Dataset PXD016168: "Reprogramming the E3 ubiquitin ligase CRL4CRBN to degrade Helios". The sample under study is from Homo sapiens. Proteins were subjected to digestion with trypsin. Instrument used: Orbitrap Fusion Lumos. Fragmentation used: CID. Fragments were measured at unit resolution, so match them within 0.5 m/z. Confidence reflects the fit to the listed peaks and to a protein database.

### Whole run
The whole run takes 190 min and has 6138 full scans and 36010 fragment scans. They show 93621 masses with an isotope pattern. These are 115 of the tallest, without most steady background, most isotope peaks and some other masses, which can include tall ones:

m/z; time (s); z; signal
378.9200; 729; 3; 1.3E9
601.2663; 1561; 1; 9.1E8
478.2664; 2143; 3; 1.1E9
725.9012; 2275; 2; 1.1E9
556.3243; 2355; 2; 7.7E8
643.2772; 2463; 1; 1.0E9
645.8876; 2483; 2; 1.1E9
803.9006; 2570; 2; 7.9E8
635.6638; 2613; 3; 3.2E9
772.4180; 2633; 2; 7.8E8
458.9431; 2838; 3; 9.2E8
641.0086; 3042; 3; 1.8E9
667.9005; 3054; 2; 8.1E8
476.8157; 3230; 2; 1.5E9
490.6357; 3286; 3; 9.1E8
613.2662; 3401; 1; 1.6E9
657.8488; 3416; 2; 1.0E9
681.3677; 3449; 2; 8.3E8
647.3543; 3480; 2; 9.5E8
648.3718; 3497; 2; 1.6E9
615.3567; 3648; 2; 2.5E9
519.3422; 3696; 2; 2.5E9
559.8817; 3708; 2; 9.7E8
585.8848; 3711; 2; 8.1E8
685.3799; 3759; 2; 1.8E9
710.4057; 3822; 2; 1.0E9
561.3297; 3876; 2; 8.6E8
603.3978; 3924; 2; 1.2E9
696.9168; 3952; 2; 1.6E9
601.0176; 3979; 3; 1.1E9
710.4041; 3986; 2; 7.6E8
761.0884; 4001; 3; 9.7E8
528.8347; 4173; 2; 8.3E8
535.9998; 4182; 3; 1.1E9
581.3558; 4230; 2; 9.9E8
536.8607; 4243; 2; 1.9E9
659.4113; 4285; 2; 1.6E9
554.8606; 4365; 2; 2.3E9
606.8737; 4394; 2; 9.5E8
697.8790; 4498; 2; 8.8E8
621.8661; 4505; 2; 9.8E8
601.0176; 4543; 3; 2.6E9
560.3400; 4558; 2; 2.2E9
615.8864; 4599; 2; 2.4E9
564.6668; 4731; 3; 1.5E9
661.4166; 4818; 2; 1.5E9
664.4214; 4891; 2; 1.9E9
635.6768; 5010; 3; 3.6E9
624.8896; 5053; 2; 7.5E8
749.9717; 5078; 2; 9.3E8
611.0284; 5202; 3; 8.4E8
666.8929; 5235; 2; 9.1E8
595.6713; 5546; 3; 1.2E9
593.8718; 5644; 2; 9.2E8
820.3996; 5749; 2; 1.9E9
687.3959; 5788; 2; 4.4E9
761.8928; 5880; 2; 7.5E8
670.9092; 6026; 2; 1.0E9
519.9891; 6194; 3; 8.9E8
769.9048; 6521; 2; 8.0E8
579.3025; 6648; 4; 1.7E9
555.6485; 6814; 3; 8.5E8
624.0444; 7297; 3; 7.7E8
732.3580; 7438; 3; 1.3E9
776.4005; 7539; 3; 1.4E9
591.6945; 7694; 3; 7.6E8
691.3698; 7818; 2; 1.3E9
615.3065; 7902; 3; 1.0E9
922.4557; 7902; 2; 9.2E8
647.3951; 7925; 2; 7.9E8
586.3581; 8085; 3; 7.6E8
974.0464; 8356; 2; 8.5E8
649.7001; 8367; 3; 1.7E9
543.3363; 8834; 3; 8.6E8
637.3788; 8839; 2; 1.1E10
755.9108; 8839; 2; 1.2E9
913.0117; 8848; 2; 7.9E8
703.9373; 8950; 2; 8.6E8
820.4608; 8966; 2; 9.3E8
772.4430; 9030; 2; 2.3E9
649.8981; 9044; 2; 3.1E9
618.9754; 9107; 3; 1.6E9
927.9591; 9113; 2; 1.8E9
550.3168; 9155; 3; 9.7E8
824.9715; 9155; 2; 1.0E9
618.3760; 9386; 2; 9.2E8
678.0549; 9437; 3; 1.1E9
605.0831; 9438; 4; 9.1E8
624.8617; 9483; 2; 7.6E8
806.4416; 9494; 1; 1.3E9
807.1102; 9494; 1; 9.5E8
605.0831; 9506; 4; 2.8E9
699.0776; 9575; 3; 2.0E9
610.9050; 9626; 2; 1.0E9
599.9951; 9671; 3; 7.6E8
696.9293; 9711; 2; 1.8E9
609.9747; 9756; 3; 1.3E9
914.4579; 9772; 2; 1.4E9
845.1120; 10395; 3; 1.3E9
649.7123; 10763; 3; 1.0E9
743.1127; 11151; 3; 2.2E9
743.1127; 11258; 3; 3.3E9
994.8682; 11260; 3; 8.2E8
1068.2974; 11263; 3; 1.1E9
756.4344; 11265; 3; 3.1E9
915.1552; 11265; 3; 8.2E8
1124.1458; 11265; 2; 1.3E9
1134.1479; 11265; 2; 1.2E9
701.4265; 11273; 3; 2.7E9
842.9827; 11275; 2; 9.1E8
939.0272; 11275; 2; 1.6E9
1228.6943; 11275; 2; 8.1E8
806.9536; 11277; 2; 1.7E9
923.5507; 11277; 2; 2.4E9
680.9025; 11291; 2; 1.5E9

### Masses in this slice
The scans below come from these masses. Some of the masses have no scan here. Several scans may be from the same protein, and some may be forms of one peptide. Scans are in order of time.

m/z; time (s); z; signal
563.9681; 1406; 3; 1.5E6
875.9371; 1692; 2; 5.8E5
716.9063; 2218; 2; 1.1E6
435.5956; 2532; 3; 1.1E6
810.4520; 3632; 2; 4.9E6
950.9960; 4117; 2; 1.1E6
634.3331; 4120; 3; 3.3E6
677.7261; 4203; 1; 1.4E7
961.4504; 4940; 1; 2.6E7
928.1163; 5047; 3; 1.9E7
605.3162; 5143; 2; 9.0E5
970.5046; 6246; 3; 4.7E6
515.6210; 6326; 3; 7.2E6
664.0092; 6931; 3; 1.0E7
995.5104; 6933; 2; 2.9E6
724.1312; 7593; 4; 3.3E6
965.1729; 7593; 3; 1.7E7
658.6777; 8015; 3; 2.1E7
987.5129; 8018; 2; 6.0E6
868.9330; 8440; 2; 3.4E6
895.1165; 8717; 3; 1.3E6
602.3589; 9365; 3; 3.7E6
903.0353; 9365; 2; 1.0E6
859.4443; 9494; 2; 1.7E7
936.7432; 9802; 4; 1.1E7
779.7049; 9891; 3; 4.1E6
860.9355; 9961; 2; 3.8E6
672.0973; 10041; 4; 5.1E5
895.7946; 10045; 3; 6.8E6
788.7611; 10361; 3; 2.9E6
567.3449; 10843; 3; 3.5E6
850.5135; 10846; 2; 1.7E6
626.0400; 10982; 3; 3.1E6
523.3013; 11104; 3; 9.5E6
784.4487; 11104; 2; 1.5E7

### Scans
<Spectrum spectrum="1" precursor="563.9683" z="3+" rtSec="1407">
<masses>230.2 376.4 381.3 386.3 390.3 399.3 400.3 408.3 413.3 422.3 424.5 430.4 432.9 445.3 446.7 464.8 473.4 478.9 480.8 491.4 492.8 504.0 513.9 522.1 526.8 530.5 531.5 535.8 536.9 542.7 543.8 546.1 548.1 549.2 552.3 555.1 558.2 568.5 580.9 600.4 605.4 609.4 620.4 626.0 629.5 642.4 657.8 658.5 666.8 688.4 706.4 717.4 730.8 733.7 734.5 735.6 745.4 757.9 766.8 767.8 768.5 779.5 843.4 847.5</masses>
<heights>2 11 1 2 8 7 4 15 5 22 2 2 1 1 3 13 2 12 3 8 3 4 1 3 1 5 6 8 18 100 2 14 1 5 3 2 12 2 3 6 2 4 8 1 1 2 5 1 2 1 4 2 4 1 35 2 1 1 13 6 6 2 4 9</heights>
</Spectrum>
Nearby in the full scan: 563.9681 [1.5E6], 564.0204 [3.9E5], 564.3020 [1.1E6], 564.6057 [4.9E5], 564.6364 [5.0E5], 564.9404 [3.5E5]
Identified fragments:
- 376.4: y1 +K[+229.1629]
- 491.4: y2 +D
- 620.4: y3 +E
- 734.5: y4 +N
- 847.5: y5 +I
- 492.8: y6(2+) +H
- 605.4: b3 +[+229.1629]-EVM[+15.9949]
- 706.4: b4 +T
- 843.4: b5 +H
- 422.3: b5(2+)
- 478.9: b6(2+) +I
- 535.8: b7(2+) +N
- 600.4: b8(2+) +E
- 473.4: y2-H2O
- 558.2: precursor-H2O(3+)
- 735.6: y4 13C
Best match: [+229.1629]-EVM[+15.9949]THINEDK[+229.1629] (99%)

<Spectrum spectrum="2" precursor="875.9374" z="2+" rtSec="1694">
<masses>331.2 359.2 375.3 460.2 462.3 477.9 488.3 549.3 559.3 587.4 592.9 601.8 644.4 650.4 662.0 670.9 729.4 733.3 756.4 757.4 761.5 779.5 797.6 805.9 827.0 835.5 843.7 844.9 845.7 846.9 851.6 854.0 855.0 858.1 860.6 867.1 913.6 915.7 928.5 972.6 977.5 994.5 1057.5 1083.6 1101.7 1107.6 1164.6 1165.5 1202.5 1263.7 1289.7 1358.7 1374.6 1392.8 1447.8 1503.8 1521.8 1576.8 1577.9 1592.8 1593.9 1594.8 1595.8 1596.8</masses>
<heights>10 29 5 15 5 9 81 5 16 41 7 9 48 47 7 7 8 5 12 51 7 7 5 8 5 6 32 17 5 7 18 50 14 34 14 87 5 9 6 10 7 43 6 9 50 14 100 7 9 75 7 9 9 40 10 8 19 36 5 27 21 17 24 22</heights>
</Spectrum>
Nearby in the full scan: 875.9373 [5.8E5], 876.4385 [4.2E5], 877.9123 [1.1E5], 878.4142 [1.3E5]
Identified fragments:
- 375.3: y3 +AER
- 462.3: y4 +S
- 549.3: y5 +S
- 650.4: y6 +T
- 779.5: y7 +E
- 994.5: y9 +NT
- 1107.6: y10 +I
- 1164.6: y11 +G
- 1263.7: y12 +V
- 1392.8: y13 +E
- 359.2: b1 +[+229.1629]-E
- 488.3: b2 +E
- 587.4: b3 +V
- 644.4: b4 +G
- 757.4: b5 +I
- 972.6: b7 +NT
- 1101.7: b8 +E
- 1289.7: b10 +TS
- 1447.8: b12 +SA
- 1576.8: b13 +E
- 761.5: y7-H2O
- 977.5: y9-NH3
- 1374.6: y13-H2O
- 1083.6: b8-H2O
- 1358.7: b11-H2O
- 331.2: a1
- 460.2: a2
- 559.3: a3
- 729.4: a5
- 867.1: precursor-H2O(2+)
- 1165.5: y11 13C
- 1577.9: b13 13C
Best match: [+229.1629]-EEVGINTETSSAER (99%)

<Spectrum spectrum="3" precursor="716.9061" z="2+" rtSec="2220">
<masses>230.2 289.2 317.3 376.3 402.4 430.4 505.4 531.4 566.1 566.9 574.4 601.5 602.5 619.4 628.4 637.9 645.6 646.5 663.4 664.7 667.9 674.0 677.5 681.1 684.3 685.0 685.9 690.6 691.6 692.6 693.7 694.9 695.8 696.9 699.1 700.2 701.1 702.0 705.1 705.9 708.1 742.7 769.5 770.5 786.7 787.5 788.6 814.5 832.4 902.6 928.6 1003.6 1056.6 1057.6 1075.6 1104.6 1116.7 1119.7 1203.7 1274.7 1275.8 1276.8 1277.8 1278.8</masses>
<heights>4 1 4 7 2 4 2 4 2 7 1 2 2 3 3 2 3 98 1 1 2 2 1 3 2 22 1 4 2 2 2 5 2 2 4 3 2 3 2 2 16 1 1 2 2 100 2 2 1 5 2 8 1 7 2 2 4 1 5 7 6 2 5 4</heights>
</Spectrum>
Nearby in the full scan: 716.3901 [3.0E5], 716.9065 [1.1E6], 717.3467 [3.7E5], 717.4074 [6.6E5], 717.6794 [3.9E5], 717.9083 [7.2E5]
Identified fragments:
- 376.3: y1 +K[+229.1629]
- 505.4: y2 +E
- 619.4: y3 +N
- 690.6: y4 +A
- 787.5: y5 +P
- 902.6: y6 +D
- 1003.6: y7 +T
- 1116.7: y8 +I
- 317.3: b1 +[+229.1629]-S
- 430.4: b2 +I
- 531.4: b3 +T
- 646.5: b4 +D
- 814.5: b6 +PA
- 928.6: b7 +N
- 1057.6: b8 +E
- 628.4: b4-H2O
- 708.1: precursor-H2O(2+)
- 788.6: y5 13C
Best match: [+229.1629]-SITDPANEK[+229.1629] (99%)

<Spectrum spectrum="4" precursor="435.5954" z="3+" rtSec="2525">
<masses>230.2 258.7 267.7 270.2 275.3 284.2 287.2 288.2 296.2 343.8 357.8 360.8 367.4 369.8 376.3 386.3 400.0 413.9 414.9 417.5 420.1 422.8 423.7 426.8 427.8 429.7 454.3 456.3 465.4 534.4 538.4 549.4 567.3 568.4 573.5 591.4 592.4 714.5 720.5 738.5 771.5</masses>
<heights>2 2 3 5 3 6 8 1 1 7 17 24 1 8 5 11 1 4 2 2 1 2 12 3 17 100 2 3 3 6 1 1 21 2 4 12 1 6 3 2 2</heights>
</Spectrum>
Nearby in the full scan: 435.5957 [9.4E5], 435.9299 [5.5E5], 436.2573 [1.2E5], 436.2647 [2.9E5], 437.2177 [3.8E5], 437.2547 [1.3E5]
Identified fragments:
- 376.3: y1 +K[+229.1629]
- 534.4: y3 +TG
- 267.7: y3(2+)
- 591.4: y4 +G
- 738.5: y5 +F
- 369.8: y5(2+)
- 567.3: b3 +[+229.1629]-HSL
- 284.2: b3(2+)
- 714.5: b4 +F
- 357.8: b4(2+)
- 771.5: b5 +G
- 386.3: b5(2+)
- 465.4: b7(2+) +TG
- 287.2: y4-H2O(2+)
- 720.5: y5-H2O
- 360.8: y5-H2O(2+)
- 427.8: b6-H2O(2+)
- 456.3: b7-H2O(2+)
- 429.7: precursor-H2O(3+)
- 568.4: b3 13C
- 592.4: y4 13C
Best match: [+229.1629]-HSLFGTGK[+229.1629] (99%)

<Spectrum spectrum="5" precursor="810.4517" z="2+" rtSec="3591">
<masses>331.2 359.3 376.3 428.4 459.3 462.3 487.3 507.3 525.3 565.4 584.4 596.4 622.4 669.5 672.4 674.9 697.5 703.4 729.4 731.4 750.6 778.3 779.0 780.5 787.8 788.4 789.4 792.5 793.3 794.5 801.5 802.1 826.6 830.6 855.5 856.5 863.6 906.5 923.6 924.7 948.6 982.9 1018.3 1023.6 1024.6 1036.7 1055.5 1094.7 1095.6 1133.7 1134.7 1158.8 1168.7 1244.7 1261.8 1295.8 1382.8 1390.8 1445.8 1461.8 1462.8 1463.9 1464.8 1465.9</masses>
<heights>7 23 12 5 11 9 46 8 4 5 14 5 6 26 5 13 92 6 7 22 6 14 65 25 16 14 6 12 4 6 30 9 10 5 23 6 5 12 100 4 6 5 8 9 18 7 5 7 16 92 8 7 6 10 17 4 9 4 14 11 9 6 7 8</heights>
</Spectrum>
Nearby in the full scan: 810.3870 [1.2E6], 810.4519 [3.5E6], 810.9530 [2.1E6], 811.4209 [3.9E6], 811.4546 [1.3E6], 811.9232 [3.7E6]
Identified fragments:
- 462.3: y4
- 672.4: y6 +PI
- 729.4: y7 +G
- 826.6: y8 +P
- 923.6: y9 +P
- 1036.7: y10 +L
- 1133.7: y11 +P
- 1261.8: y12 +Q
- 359.3: b1 +[+229.1629]-E
- 487.3: b2 +Q
- 584.4: b3 +P
- 697.5: b4 +L
- 794.5: b5 +P
- 948.6: b7 +PG
- 1158.8: b9 +PI
- 1445.8: b12 +GTE
- 906.5: y9-NH3
- 1244.7: y12-NH3
- 622.4: y12-H2O(2+)
- 331.2: a1
- 459.3: a2
- 669.5: a4
- 863.6: a6
- 801.5: precursor-H2O(2+)
- 924.7: y9 13C
- 1134.7: y11 13C
Best match: [+229.1629]-EQPLPPGPIGTER (99%)

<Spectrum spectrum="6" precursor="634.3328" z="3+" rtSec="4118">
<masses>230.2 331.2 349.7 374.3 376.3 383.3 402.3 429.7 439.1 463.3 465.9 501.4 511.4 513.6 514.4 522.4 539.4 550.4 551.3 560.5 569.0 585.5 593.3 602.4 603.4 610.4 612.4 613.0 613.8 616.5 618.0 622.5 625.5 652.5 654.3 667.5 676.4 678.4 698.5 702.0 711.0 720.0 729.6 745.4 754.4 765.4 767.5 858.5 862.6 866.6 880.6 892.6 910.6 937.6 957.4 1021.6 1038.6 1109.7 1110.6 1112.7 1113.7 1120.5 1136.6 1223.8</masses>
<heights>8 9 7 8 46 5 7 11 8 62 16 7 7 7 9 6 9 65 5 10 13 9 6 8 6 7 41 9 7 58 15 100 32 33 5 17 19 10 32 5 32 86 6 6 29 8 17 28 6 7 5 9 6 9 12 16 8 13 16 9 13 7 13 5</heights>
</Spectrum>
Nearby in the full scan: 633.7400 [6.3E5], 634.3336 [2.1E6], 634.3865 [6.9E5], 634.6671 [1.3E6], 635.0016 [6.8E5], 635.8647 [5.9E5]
Identified fragments:
- 376.3: y1 +K[+229.1629]
- 463.3: y2 +S
- 550.4: y3 +S
- 678.4: y4 +Q
- 765.4: y5 +S
- 383.3: y5(2+)
- 880.6: y6 +D
- 522.4: y7(2+) +Y
- 602.4: y8(2+) +C[+57.0215]
- 585.5: b4
- 698.5: b5 +I
- 858.5: b6 +C[+57.0215]
- 429.7: b6(2+)
- 1021.6: b7 +Y
- 511.4: b7(2+)
- 1136.6: b8 +D
- 569.0: b8(2+)
- 1223.8: b9 +S
- 612.4: b9(2+)
- 676.4: b10(2+) +Q
- 720.0: b11(2+) +S
- 593.3: y8-H2O(2+)
- 667.5: b10-H2O(2+)
- 711.0: b11-H2O(2+)
- 754.4: b12-H2O(2+)
- 551.3: y3 13C
Best match: [+229.1629]-ALGNIC[+57.0215]YDSQSSK[+229.1629] (99%)

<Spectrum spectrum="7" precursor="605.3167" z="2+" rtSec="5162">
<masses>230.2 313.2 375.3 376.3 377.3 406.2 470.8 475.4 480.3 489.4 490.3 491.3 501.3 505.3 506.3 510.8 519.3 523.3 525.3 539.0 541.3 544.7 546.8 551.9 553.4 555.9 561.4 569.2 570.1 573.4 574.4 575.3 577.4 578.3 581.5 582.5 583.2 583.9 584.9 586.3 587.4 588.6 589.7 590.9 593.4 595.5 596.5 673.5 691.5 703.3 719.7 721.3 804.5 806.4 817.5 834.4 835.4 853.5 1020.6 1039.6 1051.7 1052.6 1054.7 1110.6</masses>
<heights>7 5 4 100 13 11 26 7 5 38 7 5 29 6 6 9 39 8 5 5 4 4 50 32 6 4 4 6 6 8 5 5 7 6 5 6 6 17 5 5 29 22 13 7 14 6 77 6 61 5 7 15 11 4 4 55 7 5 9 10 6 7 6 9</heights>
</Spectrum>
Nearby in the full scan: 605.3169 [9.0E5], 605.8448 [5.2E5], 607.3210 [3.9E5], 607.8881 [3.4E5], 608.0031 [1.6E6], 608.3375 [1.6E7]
Identified fragments:
- 376.3: y1 +K[+229.1629]
- 489.4: y2 +L
- 691.5: y4 +SD
- 804.5: y5 +L
- 1020.6: y7 +DT
- 510.8: y7(2+)
- 406.2: b3 +[+42.0106]-M[+15.9949]DT
- 519.3: b4 +L
- 721.3: b6 +SD
- 834.4: b7 +L
- 587.4: y3-NH3
- 673.5: y4-H2O
- 501.3: b4-H2O
- 703.3: b6-H2O
- 806.4: a7
- 596.5: precursor-H2O(2+)
- 377.3: y1 13C
- 490.3: y2 13C
- 835.4: b7 13C
Best match: [+42.0106]-M[+15.9949]DTLSDLK[+229.1629] (95%)

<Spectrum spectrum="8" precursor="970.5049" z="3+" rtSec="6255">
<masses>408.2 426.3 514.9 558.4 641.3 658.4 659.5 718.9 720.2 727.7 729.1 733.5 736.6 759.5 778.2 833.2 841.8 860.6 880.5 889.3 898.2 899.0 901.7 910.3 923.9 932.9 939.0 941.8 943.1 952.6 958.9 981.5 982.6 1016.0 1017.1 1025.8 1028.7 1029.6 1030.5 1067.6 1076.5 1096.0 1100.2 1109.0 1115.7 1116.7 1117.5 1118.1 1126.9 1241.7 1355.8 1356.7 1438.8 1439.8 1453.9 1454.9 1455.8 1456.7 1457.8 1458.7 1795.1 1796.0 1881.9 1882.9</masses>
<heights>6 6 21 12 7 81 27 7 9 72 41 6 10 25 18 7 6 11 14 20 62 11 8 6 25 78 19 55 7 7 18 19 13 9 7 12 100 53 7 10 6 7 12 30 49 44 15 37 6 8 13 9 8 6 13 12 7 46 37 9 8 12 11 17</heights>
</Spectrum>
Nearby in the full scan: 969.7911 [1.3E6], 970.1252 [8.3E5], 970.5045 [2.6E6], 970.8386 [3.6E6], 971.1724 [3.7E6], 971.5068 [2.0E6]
Identified fragments:
- 658.4: y4
- 759.5: y5 +T
- 860.6: y6 +T
- 1028.7: y8 +PA
- 514.9: y8(2+)
- 1115.7: y9 +S
- 558.4: y9(2+)
- 1453.9: y12 +PQL
- 727.7: y12(2+)
- 778.2: y13(2+) +T
- 1016.0: y17(2+)
- 733.5: b5
- 880.5: b6 +M[+15.9949]
- 981.5: b7 +T
- 1241.7: b9 +PY
- 1355.8: b10 +N
- 1456.7: b11 +T
- 729.1: b11(2+)
- 1795.1: b14 +PQL
- 898.2: b14(2+)
- 1881.9: b15 +S
- 941.8: b15(2+)
- 1025.8: b17(2+) +PA
- 1126.9: b19(2+) +TT
- 641.3: y4-NH3
- 1438.8: b11-H2O
- 889.3: b14-H2O(2+)
- 659.5: y4 13C
- 982.6: b7 13C
- 1029.6: y8 13C
- 1116.7: y9 13C
- 1356.7: b10 13C
- 1439.8: b11-H2O 13C
- 1454.9: y12 13C
- 1457.8: b11 13C
Best match: [+229.1629]-SSSLEM[+15.9949]TPYNTPQLSPATTPANK[+229.1629] (99%)

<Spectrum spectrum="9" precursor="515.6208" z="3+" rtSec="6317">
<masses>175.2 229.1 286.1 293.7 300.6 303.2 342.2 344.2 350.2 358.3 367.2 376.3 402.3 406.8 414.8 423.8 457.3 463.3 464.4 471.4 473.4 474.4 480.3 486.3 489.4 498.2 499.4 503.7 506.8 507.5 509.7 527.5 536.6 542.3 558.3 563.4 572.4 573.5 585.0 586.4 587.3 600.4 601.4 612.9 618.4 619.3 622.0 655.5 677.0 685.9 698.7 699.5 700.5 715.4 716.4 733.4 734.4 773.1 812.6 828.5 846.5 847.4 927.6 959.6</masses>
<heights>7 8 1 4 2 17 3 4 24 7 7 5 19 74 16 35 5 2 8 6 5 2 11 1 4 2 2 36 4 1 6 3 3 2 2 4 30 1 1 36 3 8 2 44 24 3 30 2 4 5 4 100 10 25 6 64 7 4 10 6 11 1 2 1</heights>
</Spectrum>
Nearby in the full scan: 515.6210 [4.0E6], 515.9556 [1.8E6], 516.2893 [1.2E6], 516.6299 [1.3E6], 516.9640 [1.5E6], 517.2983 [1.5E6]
Identified fragments:
- 175.2: y1 +R
- 303.2: y2 +Q
- 402.3: y3 +V
- 618.4: y5 +DT
- 733.4: y6 +D
- 367.2: y6(2+)
- 846.5: y7 +L
- 423.8: y7(2+)
- 959.6: y8 +I
- 480.3: y8(2+)
- 344.2: b1 +[+229.1629]-N
- 457.3: b2 +L
- 586.4: b3 +E
- 699.5: b4 +I
- 350.2: b4(2+)
- 812.6: b5 +L
- 406.8: b5(2+)
- 927.6: b6 +D
- 464.4: b6(2+)
- 572.4: b8(2+) +DT
- 622.0: b9(2+) +V
- 685.9: b10(2+) +Q
- 600.4: y5-H2O
- 715.4: y6-H2O
- 358.3: y6-H2O(2+)
- 828.5: y7-H2O
- 414.8: y7-H2O(2+)
- 471.4: y8-H2O(2+)
- 563.4: b8-H2O(2+)
- 612.9: b9-H2O(2+)
- 677.0: b10-H2O(2+)
- 587.3: b3 13C
- 601.4: y5-H2O 13C
- 619.3: y5 13C
- 700.5: b4 13C
- 734.4: y6 13C
- 847.4: y7 13C
Best match: [+229.1629]-NLEILDDTVQR (99%)

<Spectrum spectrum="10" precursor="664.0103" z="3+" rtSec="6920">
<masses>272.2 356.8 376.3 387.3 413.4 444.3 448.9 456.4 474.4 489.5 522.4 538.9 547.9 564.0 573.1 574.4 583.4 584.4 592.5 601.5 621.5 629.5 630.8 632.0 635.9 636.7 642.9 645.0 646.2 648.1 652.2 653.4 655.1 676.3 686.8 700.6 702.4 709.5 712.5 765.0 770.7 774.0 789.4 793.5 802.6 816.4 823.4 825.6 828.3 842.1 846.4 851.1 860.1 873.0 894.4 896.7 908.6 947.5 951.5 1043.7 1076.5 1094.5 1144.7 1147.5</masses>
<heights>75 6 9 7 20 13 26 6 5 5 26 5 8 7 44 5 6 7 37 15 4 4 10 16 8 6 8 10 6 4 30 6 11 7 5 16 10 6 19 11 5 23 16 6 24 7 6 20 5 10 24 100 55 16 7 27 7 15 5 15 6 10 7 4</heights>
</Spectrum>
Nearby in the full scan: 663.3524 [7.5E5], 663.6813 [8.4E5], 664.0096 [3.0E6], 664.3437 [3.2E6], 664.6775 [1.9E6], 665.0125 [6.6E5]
Identified fragments:
- 272.2: y2 +PR
- 387.3: y3 +D
- 444.3: y4 +G
- 702.4: y6 +EE
- 789.4: y7 +S
- 846.4: y8 +G
- 947.5: y9 +T
- 474.4: y9(2+)
- 1094.5: y10 +M[+15.9949]
- 547.9: y10(2+)
- 583.4: y11(2+) +A
- 456.4: b2 +[+229.1629]-LL
- 584.4: b3 +Q
- 712.5: b4 +Q
- 825.6: b5 +L
- 413.4: b5(2+)
- 896.7: b6 +A
- 448.9: b6(2+)
- 1043.7: b7 +M[+15.9949]
- 522.4: b7(2+)
- 1144.7: b8 +T
- 573.1: b8(2+)
- 601.5: b9(2+) +G
- 645.0: b10(2+) +S
- 709.5: b11(2+) +E
- 774.0: b12(2+) +E
- 802.6: b13(2+) +G
- 860.1: b14(2+) +D
- 908.6: b15(2+) +P
- 1076.5: y10-H2O
- 538.9: y10-H2O(2+)
- 1147.5: y11-H2O
- 574.4: y11-H2O(2+)
- 564.0: b8-H2O(2+)
- 592.5: b9-H2O(2+)
- 700.6: b11-H2O(2+)
- 765.0: b12-H2O(2+)
- 793.5: b13-H2O(2+)
- 851.1: b14-H2O(2+)
Best match: [+229.1629]-LLQQLAM[+15.9949]TGSEEGDPR (99%)

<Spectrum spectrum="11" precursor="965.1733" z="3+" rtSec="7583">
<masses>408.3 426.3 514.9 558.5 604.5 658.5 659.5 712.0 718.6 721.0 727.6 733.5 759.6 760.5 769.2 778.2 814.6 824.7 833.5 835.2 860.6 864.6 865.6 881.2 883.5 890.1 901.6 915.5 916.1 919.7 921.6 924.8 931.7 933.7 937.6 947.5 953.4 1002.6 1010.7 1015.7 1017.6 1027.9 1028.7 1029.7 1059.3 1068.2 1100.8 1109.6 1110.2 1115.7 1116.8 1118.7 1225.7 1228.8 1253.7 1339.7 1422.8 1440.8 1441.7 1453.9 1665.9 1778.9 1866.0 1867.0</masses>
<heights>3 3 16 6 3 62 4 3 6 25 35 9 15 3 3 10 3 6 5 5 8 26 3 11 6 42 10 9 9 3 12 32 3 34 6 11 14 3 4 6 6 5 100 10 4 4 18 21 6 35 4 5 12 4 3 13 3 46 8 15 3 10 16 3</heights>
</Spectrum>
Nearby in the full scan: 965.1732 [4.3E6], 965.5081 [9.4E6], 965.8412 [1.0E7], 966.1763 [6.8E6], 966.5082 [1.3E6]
Against scan 8, this peptide measures about 15.99 Da lighter. Recurring here: that scan's y8, y8(2+), y9, y9(2+), y12, y12(2+), y13(2+) and y17(2+). Shifted by that mass, divided by the ion's charge: that scan's b6 to 864.6, b9 to 1225.7, b10 to 1339.7, b11 to 1440.8, b11(2+) to 721.0.
Identified fragments:
- 658.5: y4
- 759.6: y5 +T
- 860.6: y6 +T
- 931.7: y7 +A
- 1028.7: y8 +P
- 514.9: y8(2+)
- 1115.7: y9 +S
- 558.5: y9(2+)
- 1228.8: y10 +L
- 1453.9: y12 +PQ
- 727.6: y12(2+)
- 778.2: y13(2+) +T
- 835.2: y14(2+) +N
- 1015.7: y17(2+) +TPY
- 604.5: b4
- 733.5: b5 +E
- 864.6: b6 +M
- 1225.7: b9 +TPY
- 1339.7: b10 +N
- 1440.8: b11 +T
- 721.0: b11(2+)
- 1665.9: b13 +PQ
- 833.5: b13(2+)
- 1778.9: b14 +L
- 890.1: b14(2+)
- 1866.0: b15 +S
- 933.7: b15(2+)
- 1017.6: b17(2+) +PA
- 1068.2: b18(2+) +T
- 1118.7: b19(2+) +T
- 1010.7: y8-H2O
- 718.6: y12-H2O(2+)
- 947.5: b7-H2O
- 1422.8: b11-H2O
- 712.0: b11-H2O(2+)
- 824.7: b13-H2O(2+)
- 881.2: b14-H2O(2+)
- 924.8: b15-H2O(2+)
- 1059.3: b18-H2O(2+)
- 1109.6: b19-H2O(2+)
- 937.6: a7
- 659.5: y4 13C
- 865.6: b6 13C
- 1029.7: y8 13C
- 1116.8: y9 13C
- 1441.7: b11 13C
- 1867.0: b15 13C
Best match: [+229.1629]-SSSLEMTPYNTPQLSPATTPANK[+229.1629] (99%)

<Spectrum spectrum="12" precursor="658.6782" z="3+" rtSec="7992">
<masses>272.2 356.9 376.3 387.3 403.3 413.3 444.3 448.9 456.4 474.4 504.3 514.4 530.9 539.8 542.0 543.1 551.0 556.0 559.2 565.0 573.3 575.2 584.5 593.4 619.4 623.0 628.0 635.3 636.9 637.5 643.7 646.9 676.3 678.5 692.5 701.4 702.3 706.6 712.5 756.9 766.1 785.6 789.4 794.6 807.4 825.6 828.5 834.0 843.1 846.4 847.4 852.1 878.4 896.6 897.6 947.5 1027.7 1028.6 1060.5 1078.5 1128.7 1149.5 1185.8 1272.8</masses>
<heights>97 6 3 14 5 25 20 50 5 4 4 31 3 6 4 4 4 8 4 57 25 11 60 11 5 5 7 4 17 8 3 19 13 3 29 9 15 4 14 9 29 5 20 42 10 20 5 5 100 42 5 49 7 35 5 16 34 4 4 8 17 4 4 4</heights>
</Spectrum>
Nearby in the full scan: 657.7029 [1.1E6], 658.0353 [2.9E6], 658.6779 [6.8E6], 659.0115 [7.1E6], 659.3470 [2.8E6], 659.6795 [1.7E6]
Relative to scan 10, this peptide measures about 16.00 Da lighter. Shared peaks include that scan's y2, y3, y4, y6, y7, y8, y9 and y9(2+). Shifted by that mass, divided by the ion's charge: scan 10's b7 to 1027.7, b7(2+) to 514.4, b8 to 1128.7, b8(2+) to 565.0, b9(2+) to 593.4.
Identified fragments:
- 272.2: y2 +PR
- 387.3: y3 +D
- 444.3: y4 +G
- 573.3: y5 +E
- 702.3: y6 +E
- 789.4: y7 +S
- 846.4: y8 +G
- 947.5: y9 +T
- 474.4: y9(2+)
- 1078.5: y10 +M
- 539.8: y10(2+)
- 1149.5: y11 +A
- 575.2: y11(2+)
- 456.4: b2 +[+229.1629]-LL
- 584.5: b3 +Q
- 712.5: b4 +Q
- 825.6: b5 +L
- 413.3: b5(2+)
- 896.6: b6 +A
- 448.9: b6(2+)
- 1027.7: b7 +M
- 514.4: b7(2+)
- 1128.7: b8 +T
- 565.0: b8(2+)
- 1185.8: b9 +G
- 593.4: b9(2+)
- 1272.8: b10 +S
- 636.9: b10(2+)
- 701.4: b11(2+) +E
- 766.1: b12(2+) +E
- 794.6: b13(2+) +G
- 852.1: b14(2+) +D
- 828.5: y8-H2O
- 1060.5: y10-H2O
- 530.9: y10-H2O(2+)
- 623.0: y12-H2O(2+)
- 556.0: b8-H2O(2+)
- 628.0: b10-H2O(2+)
- 692.5: b11-H2O(2+)
- 756.9: b12-H2O(2+)
- 785.6: b13-H2O(2+)
- 843.1: b14-H2O(2+)
- 847.4: y8 13C
- 897.6: b6 13C
- 1028.6: b7 13C
Best match: [+229.1629]-LLQQLAMTGSEEGDPR (99%)

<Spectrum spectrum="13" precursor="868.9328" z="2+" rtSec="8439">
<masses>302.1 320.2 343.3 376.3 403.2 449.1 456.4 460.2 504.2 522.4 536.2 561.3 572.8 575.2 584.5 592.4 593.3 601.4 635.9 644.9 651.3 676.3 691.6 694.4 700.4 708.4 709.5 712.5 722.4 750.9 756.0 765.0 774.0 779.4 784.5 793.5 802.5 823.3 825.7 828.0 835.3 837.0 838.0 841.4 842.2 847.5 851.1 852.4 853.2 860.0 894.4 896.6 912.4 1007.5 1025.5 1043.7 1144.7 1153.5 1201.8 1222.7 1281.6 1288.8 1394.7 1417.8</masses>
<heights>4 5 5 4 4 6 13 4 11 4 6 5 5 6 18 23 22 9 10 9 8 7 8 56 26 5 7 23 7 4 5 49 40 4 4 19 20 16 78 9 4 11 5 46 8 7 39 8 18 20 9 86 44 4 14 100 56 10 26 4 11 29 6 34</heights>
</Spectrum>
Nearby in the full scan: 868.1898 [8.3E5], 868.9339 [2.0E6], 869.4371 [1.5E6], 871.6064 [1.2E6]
Relative to scan 10, this peptide measures about 253.16 Da lighter. The peaks in common include that scan's b2, b3, b4, b5, b6, b7 and b8. Shifted by that mass: scan 10's y6 to 449.1 (y4 here), y7 to 536.2 (y5 here), y8 to 593.3 (y6 here), y9 to 694.4 (y7 here), y10 to 841.4 (y8 here).
Identified fragments:
- 320.2: y3 +EGD
- 449.1: y4 +E
- 536.2: y5 +S
- 593.3: y6 +G
- 694.4: y7 +T
- 841.4: y8 +M[+15.9949]
- 912.4: y9 +A
- 1025.5: y10 +L
- 1153.5: y11 +Q
- 1281.6: y12 +Q
- 1394.7: y13 +L
- 343.3: b1 +[+229.1629]-L
- 456.4: b2 +L
- 584.5: b3 +Q
- 712.5: b4 +Q
- 825.7: b5 +L
- 896.6: b6 +A
- 1043.7: b7 +M[+15.9949]
- 1144.7: b8 +T
- 1201.8: b9 +G
- 1288.8: b10 +S
- 1417.8: b11 +E
- 302.1: y3-H2O
- 575.2: y6-H2O
- 676.3: y7-H2O
- 823.3: y8-H2O
- 894.4: y9-H2O
- 1007.5: y10-H2O
- 860.0: precursor-H2O(2+)
- 842.2: y8 13C
Best match: [+229.1629]-LLQQLAM[+15.9949]TGSEEGD (99%)

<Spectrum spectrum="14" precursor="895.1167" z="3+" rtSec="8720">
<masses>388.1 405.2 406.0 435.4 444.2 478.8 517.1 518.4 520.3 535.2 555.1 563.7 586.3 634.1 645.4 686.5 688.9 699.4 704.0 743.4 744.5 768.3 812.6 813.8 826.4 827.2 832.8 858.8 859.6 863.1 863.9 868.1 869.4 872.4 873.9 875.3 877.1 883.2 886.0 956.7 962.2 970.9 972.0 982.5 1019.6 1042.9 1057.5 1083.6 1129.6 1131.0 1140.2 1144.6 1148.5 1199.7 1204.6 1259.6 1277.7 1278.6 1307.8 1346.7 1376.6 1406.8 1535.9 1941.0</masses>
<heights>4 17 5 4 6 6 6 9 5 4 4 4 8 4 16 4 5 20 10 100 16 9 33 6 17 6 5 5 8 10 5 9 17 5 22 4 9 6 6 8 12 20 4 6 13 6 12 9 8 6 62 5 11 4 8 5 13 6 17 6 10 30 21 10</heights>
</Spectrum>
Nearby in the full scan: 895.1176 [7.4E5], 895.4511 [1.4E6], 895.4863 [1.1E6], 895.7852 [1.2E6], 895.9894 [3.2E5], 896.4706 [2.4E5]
Identified fragments:
- 405.2: y3 +ETR
- 518.4: y4 +I
- 743.4: y6 +PQ
- 1148.5: y9 +EEM[+15.9949]
- 1277.7: y10 +E
- 1376.6: y11 +V
- 688.9: y11(2+)
- 586.3: b3 +[+229.1629]-ENL
- 699.4: b4 +L
- 812.6: b5 +I
- 869.4: b6 +G
- 956.7: b7 +S
- 478.8: b7(2+)
- 1057.5: b8 +T
- 1144.6: b9 +S
- 1307.8: b10 +Y
- 1406.8: b11 +V
- 704.0: b11(2+)
- 1535.9: b12 +E
- 768.3: b12(2+)
- 1941.0: b15 +EEM[+15.9949]
- 970.9: b15(2+)
- 1083.6: b17(2+) +PQ
- 1140.2: b18(2+) +I
- 1204.6: b19(2+) +E
- 872.4: y7-H2O
- 1259.6: y10-H2O
- 645.4: b10-H2O(2+)
- 962.2: b15-H2O(2+)
- 1019.6: y8 or b16(2+)
- 406.0: y3 13C
- 744.5: y6 13C
- 813.8: b5 13C
- 1278.6: y10 13C
Best match: [+229.1629]-ENLLIGSTSYVEEEM[+15.9949]PQIETR (99%)

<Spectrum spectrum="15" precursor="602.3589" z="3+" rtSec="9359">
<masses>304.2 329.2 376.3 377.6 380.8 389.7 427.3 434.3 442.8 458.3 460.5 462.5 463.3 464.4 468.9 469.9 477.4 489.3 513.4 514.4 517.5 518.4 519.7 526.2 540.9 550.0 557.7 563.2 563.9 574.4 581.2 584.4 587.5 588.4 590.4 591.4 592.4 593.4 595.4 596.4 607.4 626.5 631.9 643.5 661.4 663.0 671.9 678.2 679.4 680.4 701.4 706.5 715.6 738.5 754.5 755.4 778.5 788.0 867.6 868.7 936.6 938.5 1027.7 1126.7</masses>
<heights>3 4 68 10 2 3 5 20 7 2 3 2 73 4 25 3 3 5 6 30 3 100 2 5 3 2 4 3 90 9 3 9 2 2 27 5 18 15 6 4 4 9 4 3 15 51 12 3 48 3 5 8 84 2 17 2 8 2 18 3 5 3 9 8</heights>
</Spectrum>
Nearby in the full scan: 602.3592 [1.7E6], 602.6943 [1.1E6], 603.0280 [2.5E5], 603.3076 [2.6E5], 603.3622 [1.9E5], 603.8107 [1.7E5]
Identified fragments:
- 376.3: y1 +K[+229.1629]
- 463.3: y2 +S
- 592.4: y3 +E
- 679.4: y4 +S
- 778.5: y5 +V
- 389.7: y5(2+)
- 938.5: y6 +C[+57.0215]
- 526.2: y7(2+) +L
- 590.4: y8(2+) +Q
- 329.2: b1 +[+229.1629]-V
- 513.4: b3 +AL
- 626.5: b4 +I
- 754.5: b5 +Q
- 867.6: b6 +L
- 434.3: b6(2+)
- 1027.7: b7 +C[+57.0215]
- 514.4: b7(2+)
- 1126.7: b8 +V
- 563.9: b8(2+)
- 607.4: b9(2+) +S
- 671.9: b10(2+) +E
- 715.6: b11(2+) +S
- 574.4: y3-H2O
- 661.4: y4-H2O
- 663.0: b10-H2O(2+)
- 706.5: b11-H2O(2+)
- 464.4: y2 13C
- 680.4: y4 13C
- 755.4: b5 13C
- 868.7: b6 13C
Best match: [+229.1629]-VALIQLC[+57.0215]VSESK[+229.1629] (99%)

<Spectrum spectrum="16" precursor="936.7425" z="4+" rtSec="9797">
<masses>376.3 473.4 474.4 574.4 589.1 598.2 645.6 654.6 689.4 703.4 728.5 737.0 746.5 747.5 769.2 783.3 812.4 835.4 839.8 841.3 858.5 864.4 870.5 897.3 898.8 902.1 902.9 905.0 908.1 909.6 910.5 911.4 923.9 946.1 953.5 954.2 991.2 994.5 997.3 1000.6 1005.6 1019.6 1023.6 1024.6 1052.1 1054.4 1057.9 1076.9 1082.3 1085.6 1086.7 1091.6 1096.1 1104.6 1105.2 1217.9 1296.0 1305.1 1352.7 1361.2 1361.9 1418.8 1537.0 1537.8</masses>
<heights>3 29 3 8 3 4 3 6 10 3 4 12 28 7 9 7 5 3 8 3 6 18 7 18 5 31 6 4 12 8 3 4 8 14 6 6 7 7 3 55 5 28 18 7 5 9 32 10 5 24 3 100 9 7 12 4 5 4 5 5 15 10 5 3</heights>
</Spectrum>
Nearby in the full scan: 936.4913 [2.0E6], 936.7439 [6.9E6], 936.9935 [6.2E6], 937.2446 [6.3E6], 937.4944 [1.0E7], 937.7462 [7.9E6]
Identified fragments:
- 376.3: y1 +K[+229.1629]
- 473.4: y2 +P
- 574.4: y3 +T
- 689.4: y4 +D
- 746.5: y5 +G
- 909.6: y6 +Y
- 1023.6: y7 +N
- 897.3: b15(2+)
- 953.5: b16(2+) +I
- 997.3: b17(2+) +S
- 1054.4: b18(2+) +N
- 1104.6: b19(2+) +T
- 737.0: b19(3+)
- 1361.2: b24(2+)
- 908.1: b24(3+)
- 946.1: b25(3+) +N
- 1000.6: b26(3+) +Y
- 1019.6: b27(3+) +G
- 1057.9: b28(3+) +D
- 1091.6: b29(3+) +T
- 728.5: y5-H2O
- 1005.6: y7-H2O
- 769.2: y12(2+) or b20(3+)
- 1096.1: b19-NH3(2+) or b19-H2O(2+)
- 474.4: y2 13C
- 747.5: y5 13C
- 910.5: y6 13C
- 1024.6: y7 13C
Best match: [+229.1629]-RPSAEHSLSIGSLLDISNTPESSINYGDTPK[+229.1629] (99%)

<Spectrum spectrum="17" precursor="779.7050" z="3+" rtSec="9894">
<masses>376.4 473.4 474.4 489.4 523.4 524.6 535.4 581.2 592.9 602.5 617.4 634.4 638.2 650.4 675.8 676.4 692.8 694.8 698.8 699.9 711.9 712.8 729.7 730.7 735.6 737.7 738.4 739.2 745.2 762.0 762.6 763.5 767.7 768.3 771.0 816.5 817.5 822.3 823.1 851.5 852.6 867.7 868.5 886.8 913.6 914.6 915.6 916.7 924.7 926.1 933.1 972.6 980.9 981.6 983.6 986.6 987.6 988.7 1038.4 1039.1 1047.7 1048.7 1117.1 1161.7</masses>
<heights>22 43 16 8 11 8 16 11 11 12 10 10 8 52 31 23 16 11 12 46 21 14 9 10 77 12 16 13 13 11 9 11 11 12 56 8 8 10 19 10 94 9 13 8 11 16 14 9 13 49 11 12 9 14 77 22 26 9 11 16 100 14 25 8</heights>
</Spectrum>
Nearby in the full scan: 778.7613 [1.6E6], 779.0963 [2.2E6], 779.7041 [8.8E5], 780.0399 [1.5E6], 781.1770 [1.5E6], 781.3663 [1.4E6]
Identified fragments:
- 376.4: y1 +K[+229.1629]
- 523.4: y2 +F
- 535.4: y6(2+)
- 592.9: y7(2+) +D
- 650.4: y8(2+) +D
- 699.9: y9(2+) +V
- 735.6: y10(2+) +A
- 771.0: y11(2+) +A
- 852.6: y12(2+) +Y
- 926.1: y13(2+) +F
- 983.6: y14(2+) +D
- 1047.7: y15(2+) +Q
- 1038.4: b9
- 981.6: b16(2+)
- 972.6: b16-H2O(2+)
- 634.4: b5 or y3-H2O
Best match: NEQDFYAAVDDFRNEFK[+229.1629] (99%)

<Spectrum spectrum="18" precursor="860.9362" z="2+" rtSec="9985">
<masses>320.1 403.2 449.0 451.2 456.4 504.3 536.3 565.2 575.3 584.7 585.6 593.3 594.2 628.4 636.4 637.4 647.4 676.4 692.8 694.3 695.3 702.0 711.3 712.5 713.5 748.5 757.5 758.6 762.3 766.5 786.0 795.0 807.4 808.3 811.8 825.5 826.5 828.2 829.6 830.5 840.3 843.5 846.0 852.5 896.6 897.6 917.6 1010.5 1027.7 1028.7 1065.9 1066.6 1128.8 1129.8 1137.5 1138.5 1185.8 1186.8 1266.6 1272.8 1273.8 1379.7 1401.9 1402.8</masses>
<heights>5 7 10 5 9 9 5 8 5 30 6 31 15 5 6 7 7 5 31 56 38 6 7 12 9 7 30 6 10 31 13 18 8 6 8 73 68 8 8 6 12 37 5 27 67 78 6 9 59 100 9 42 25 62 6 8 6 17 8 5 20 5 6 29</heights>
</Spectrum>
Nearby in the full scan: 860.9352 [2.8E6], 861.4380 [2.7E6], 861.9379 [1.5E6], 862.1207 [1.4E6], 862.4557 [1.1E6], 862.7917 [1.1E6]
Compared with scan 13, the neutral mass is about 15.99 Da lighter. Shared peaks include that scan's b2, b3, b4, y3, y4, y5, y6 and y7. Moved by the same mass: that scan's b7 to 1027.7, b8 to 1128.8, b9 to 1185.8, b10 to 1272.8, b11 to 1401.9.
Identified fragments:
- 320.1: y3 +EGD
- 449.0: y4 +E
- 536.3: y5 +S
- 593.3: y6 +G
- 694.3: y7 +T
- 1137.5: y11
- 456.4: b2 +[+229.1629]-LL
- 584.7: b3 +Q
- 712.5: b4 +Q
- 1027.7: b7 +LAM
- 1128.8: b8 +T
- 1185.8: b9 +G
- 1272.8: b10 +S
- 1401.9: b11 +E
- 575.3: y6-H2O
- 676.4: y7-H2O
- 807.4: y8-H2O
- 1010.5: b7-NH3
- 825.5: y8 or b5
- 896.6: b6 or y9
- 585.6: b3 13C
- 594.2: y6 13C
Best match: [+229.1629]-LLQQLAMTGSEEGD (99%)

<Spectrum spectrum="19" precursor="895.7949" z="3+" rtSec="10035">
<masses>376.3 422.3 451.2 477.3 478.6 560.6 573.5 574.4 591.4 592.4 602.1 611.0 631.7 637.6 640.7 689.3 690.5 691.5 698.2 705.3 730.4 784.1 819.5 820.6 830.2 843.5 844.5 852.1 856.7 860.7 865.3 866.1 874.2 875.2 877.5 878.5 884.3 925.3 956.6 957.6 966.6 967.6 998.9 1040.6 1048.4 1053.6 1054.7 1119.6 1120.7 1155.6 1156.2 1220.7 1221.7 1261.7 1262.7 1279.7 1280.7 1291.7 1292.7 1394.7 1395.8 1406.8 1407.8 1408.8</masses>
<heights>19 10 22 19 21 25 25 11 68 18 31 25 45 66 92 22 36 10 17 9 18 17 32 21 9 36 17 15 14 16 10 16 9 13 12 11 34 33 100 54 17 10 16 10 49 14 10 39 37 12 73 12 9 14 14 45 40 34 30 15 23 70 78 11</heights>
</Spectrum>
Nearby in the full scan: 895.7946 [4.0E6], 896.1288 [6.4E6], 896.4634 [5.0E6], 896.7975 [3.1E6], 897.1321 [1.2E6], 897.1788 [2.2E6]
Identified fragments:
- 376.3: y1 +K[+229.1629]
- 477.3: y2 +T
- 591.4: y3 +N
- 690.5: y4 +V
- 819.5: y5 +E
- 966.6: y6 +F
- 1053.6: y7 +S
- 1279.7: y9 +PE
- 640.7: y9(2+)
- 1394.7: y10 +D
- 698.2: y10(2+)
- 784.1: y12(2+) +TA
- 730.4: b5
- 843.5: b6 +L
- 956.6: b7 +I
- 1119.6: b8 +Y
- 1220.7: b9 +T
- 1291.7: b10 +A
- 1406.8: b11 +D
- 860.7: b14(2+) +PES
- 998.9: b16(2+) +FE
- 1048.4: b17(2+) +V
- 1155.6: b19(2+) +NT
- 573.5: y3-H2O
- 1261.7: y9-H2O
- 1262.7: y9-NH3
- 856.7: y13-H2O(2+)
- 637.6: b10-H2O(2+)
- 925.3: b15-H2O(2+)
- 592.4: y3 13C
- 691.5: y4 13C
- 820.6: y5 13C
- 844.5: b6 13C
- 957.6: b7 13C
- 967.6: y6 13C
- 1054.7: y7 13C
- 1221.7: b9 13C
- 1280.7: y9 13C
- 1292.7: b10 13C
Best match: [+229.1629]-ADAENLIYTADPESFEVNTK[+229.1629] (99%)

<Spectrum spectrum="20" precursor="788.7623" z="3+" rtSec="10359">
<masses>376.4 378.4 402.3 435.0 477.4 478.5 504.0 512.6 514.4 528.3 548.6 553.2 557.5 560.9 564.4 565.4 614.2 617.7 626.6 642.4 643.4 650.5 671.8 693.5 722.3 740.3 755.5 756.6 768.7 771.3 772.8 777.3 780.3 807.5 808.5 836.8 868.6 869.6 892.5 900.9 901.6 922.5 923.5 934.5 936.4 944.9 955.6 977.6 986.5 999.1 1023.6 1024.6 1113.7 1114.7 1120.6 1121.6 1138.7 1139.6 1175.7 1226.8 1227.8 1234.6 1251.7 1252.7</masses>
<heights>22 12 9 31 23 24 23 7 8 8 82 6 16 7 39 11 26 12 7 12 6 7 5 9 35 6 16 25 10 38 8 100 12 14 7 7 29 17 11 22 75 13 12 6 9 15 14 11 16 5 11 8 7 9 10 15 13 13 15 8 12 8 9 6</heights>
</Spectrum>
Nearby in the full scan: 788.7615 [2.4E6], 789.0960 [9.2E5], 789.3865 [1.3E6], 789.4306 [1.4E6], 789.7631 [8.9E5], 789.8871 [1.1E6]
Identified fragments:
- 376.4: y1 +K[+229.1629]
- 477.4: y2 +T
- 564.4: y3 +S
- 693.5: y4 +E
- 807.5: y5 +N
- 922.5: y6 +D
- 1023.6: y7 +T
- 1138.7: y8 +D
- 1251.7: y9 +L
- 626.6: y9(2+)
- 514.4: b3 +[+229.1629]-NAV
- 642.4: b4 +Q
- 755.5: b5 +I
- 868.6: b6 +I
- 435.0: b6(2+)
- 955.6: b7 +S
- 1113.7: b9 +SA
- 557.5: b9(2+)
- 1226.8: b10 +L
- 614.2: b10(2+)
- 722.3: b12(2+) +DT
- 900.9: b15(2+) +DNE
- 1120.6: y8-H2O
- 1121.6: y8-NH3
- 1234.6: y9-NH3
- 548.6: b9-H2O(2+)
- 565.4: y3 13C
- 643.4: b4 13C
- 808.5: y5 13C
- 869.6: b6 13C
- 1024.6: y7 13C
- 1252.7: y9 13C
Best match: [+229.1629]-NAVQIISSALDTDNESTK[+229.1629] (99%)

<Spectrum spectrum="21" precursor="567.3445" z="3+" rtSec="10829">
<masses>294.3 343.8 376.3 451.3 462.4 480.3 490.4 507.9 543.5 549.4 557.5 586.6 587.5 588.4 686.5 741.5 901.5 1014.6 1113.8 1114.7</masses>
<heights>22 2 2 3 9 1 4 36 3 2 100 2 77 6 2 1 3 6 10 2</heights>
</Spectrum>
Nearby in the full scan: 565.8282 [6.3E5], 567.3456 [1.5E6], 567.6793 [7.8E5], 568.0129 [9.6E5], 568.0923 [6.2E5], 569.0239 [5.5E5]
Identified fragments:
- 376.3: y1 +K[+229.1629]
- 490.4: y2 +N
- 587.5: y3 +P
- 294.3: y3(2+)
- 686.5: y4 +V
- 343.8: y4(2+)
- 741.5: b5
- 901.5: b6 +C[+57.0215]
- 451.3: b6(2+)
- 1014.6: b7 +L
- 507.9: b7(2+)
- 1113.8: b8 +V
- 557.5: b8(2+)
- 543.5: a3
- 588.4: y3 13C
- 1114.7: b8 13C
Best match: [+229.1629]-LLDAVC[+57.0215]LVPNK[+229.1629] (99%)

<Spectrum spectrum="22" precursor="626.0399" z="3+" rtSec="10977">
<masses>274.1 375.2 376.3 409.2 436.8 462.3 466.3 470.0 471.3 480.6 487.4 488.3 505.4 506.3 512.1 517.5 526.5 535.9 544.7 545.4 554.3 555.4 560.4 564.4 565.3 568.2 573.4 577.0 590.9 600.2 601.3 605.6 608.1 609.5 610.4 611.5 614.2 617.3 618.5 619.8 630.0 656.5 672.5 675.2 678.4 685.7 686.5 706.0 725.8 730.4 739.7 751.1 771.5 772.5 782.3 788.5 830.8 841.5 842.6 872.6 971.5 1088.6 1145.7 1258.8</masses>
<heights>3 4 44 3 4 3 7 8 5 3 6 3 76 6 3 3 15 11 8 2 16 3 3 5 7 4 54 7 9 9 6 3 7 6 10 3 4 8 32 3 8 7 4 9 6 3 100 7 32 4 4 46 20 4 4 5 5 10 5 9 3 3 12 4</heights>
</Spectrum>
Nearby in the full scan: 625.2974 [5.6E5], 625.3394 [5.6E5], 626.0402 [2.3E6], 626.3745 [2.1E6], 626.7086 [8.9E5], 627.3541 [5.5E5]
Identified fragments:
- 376.3: y1 +K[+229.1629]
- 505.4: y2 +E
- 618.5: y3 +L
- 788.5: y5 +GL
- 672.5: b4
- 771.5: b5 +V
- 872.6: b6 +T
- 436.8: b6(2+)
- 1088.6: b8 +SE
- 1145.7: b9 +G
- 573.4: b9(2+)
- 1258.8: b10 +L
- 630.0: b10(2+)
- 686.5: b11(2+) +L
- 751.1: b12(2+) +E
- 487.4: y2-H2O
- 471.3: b7-H2O(2+)
- 535.9: b8-H2O(2+)
- 564.4: b9-H2O(2+)
- 506.3: y2 13C
- 772.5: b5 13C
Best match: [+229.1629]-LDTLVTSEGLLEK[+229.1629] (99%)

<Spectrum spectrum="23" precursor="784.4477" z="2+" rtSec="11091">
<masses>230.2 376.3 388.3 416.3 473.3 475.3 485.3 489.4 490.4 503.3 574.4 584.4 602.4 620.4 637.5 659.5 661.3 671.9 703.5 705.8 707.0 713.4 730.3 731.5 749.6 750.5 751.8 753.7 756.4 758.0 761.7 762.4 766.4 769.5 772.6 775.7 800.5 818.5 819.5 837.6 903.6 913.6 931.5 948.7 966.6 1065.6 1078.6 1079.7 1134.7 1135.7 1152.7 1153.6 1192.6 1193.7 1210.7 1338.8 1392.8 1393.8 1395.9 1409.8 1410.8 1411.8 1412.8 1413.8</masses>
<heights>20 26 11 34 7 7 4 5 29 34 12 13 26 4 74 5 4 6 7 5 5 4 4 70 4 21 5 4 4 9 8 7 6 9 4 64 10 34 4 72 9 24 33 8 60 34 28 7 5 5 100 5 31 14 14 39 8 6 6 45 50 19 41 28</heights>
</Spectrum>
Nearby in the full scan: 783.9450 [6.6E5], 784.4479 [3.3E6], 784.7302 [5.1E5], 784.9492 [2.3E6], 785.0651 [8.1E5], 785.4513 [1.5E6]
Identified fragments:
- 376.3: y1 +K[+229.1629]
- 490.4: y2 +N
- 637.5: y3 +F
- 750.5: y4 +I
- 837.6: y5 +S
- 966.6: y6 +E
- 1065.6: y7 +V
- 1152.7: y8 +S
- 416.3: b1 +[+229.1629]-W
- 503.3: b2 +S
- 602.4: b3 +V
- 731.5: b4 +E
- 818.5: b5 +S
- 931.5: b6 +I
- 1078.6: b7 +F
- 1192.6: b8 +N
- 473.3: y2-NH3
- 620.4: y3-NH3
- 948.7: y6-H2O
- 1134.7: y8-H2O
- 1135.7: y8-NH3
- 485.3: b2-H2O
- 584.4: b3-H2O
- 713.4: b4-H2O
- 800.5: b5-H2O
- 913.6: b6-H2O
- 388.3: a1
- 475.3: a2
- 574.4: a3
- 703.5: a4
- 903.6: a6
- 775.7: precursor-H2O(2+)
- 1079.7: b7 13C
- 1153.6: y8 13C
- 1193.7: b8 13C
Best match: [+229.1629]-WSVESIFNK[+229.1629] (99%)

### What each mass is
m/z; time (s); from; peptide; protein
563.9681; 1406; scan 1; [+229.1629]-EVM[+15.9949]THINEDK[+229.1629]; ECT2
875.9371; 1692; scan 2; [+229.1629]-EEVGINTETSSAER; WRN
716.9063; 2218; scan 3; [+229.1629]-SITDPANEK[+229.1629]; RAP1GDS1
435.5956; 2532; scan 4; [+229.1629]-HSLFGTGK[+229.1629]; WRN
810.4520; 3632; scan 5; [+229.1629]-EQPLPPGPIGTER; PRRC2A
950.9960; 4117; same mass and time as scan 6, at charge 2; [+229.1629]-ALGNIC[+57.0215]YDSQSSK[+229.1629]; a variant or close relative of RAP1GDS1
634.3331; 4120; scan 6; [+229.1629]-ALGNIC[+57.0215]YDSQSSK[+229.1629]; a variant or close relative of RAP1GDS1
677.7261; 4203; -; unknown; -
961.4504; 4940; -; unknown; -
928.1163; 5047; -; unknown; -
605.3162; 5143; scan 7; [+42.0106]-M[+15.9949]DTLSDLK[+229.1629]; PPP2R5E
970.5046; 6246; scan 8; [+229.1629]-SSSLEM[+15.9949]TPYNTPQLSPATTPANK[+229.1629]; GAPVD1
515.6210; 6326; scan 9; [+229.1629]-NLEILDDTVQR; WRN
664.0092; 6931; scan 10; [+229.1629]-LLQQLAM[+15.9949]TGSEEGDPR; GAPVD1
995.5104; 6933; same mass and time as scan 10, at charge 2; [+229.1629]-LLQQLAM[+15.9949]TGSEEGDPR; GAPVD1
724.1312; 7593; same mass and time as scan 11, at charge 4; [+229.1629]-SSSLEMTPYNTPQLSPATTPANK[+229.1629]; GAPVD1
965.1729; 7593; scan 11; [+229.1629]-SSSLEMTPYNTPQLSPATTPANK[+229.1629]; GAPVD1
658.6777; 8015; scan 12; [+229.1629]-LLQQLAMTGSEEGDPR; GAPVD1
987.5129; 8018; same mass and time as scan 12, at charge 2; [+229.1629]-LLQQLAMTGSEEGDPR; GAPVD1
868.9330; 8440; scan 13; [+229.1629]-LLQQLAM[+15.9949]TGSEEGD; GAPVD1
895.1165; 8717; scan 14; [+229.1629]-ENLLIGSTSYVEEEM[+15.9949]PQIETR; ECT2
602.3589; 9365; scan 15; [+229.1629]-VALIQLC[+57.0215]VSESK[+229.1629]; WRN
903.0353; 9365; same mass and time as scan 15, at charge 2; [+229.1629]-VALIQLC[+57.0215]VSESK[+229.1629]; WRN
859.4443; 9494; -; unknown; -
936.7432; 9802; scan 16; [+229.1629]-RPSAEHSLSIGSLLDISNTPESSINYGDTPK[+229.1629]; ECT2
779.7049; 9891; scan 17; NEQDFYAAVDDFRNEFK[+229.1629]; ECT2
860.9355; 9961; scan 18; [+229.1629]-LLQQLAMTGSEEGD; GAPVD1
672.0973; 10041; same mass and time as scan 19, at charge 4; [+229.1629]-ADAENLIYTADPESFEVNTK[+229.1629]; ECT2
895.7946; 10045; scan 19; [+229.1629]-ADAENLIYTADPESFEVNTK[+229.1629]; ECT2
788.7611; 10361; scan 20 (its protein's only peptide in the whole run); [+229.1629]-NAVQIISSALDTDNESTK[+229.1629]; ANKRD12 (rests on one peptide)
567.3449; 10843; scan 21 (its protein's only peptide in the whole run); [+229.1629]-LLDAVC[+57.0215]LVPNK[+229.1629]; TEX30 (rests on one peptide)
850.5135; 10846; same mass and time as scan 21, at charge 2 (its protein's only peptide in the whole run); [+229.1629]-LLDAVC[+57.0215]LVPNK[+229.1629]; TEX30 (rests on one peptide)
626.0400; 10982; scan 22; [+229.1629]-LDTLVTSEGLLEK[+229.1629]; ZNF407
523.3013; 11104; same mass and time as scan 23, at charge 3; [+229.1629]-WSVESIFNK[+229.1629]; PARVG
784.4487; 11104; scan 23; [+229.1629]-WSVESIFNK[+229.1629]; PARVG

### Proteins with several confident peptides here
- Scans 1, 14, 16, 17 and 19: 5 peptides of Protein ECT2 (ECT2, Q9H8V3). These scans cover residues 32-52, 251-267, 404-434, 633-642 and 798-817 of its 914 residues.
- Scans 2, 4, 9 and 15: 4 peptides of Bifunctional 3'-5' exonuclease/ATP-dependent helicase WRN (WRN, Q14191). These scans cover residues 97-108, 226-236, 1001-1008 and 1390-1403 of its 1432 residues.
- Scans 3 and 6: 2 peptides of Rap1 GTPase-GDP dissociation stimulator 1 (RAP1GDS1, P52306) or of its close relatives.
- Scans 8, 10, 11, 12, 13 and 18: 3 peptides of GTPase-activating protein and VPS9 domain-containing protein 1 (GAPVD1, Q14C86). These scans cover residues 347-362 and 452-474 of its 1478 residues.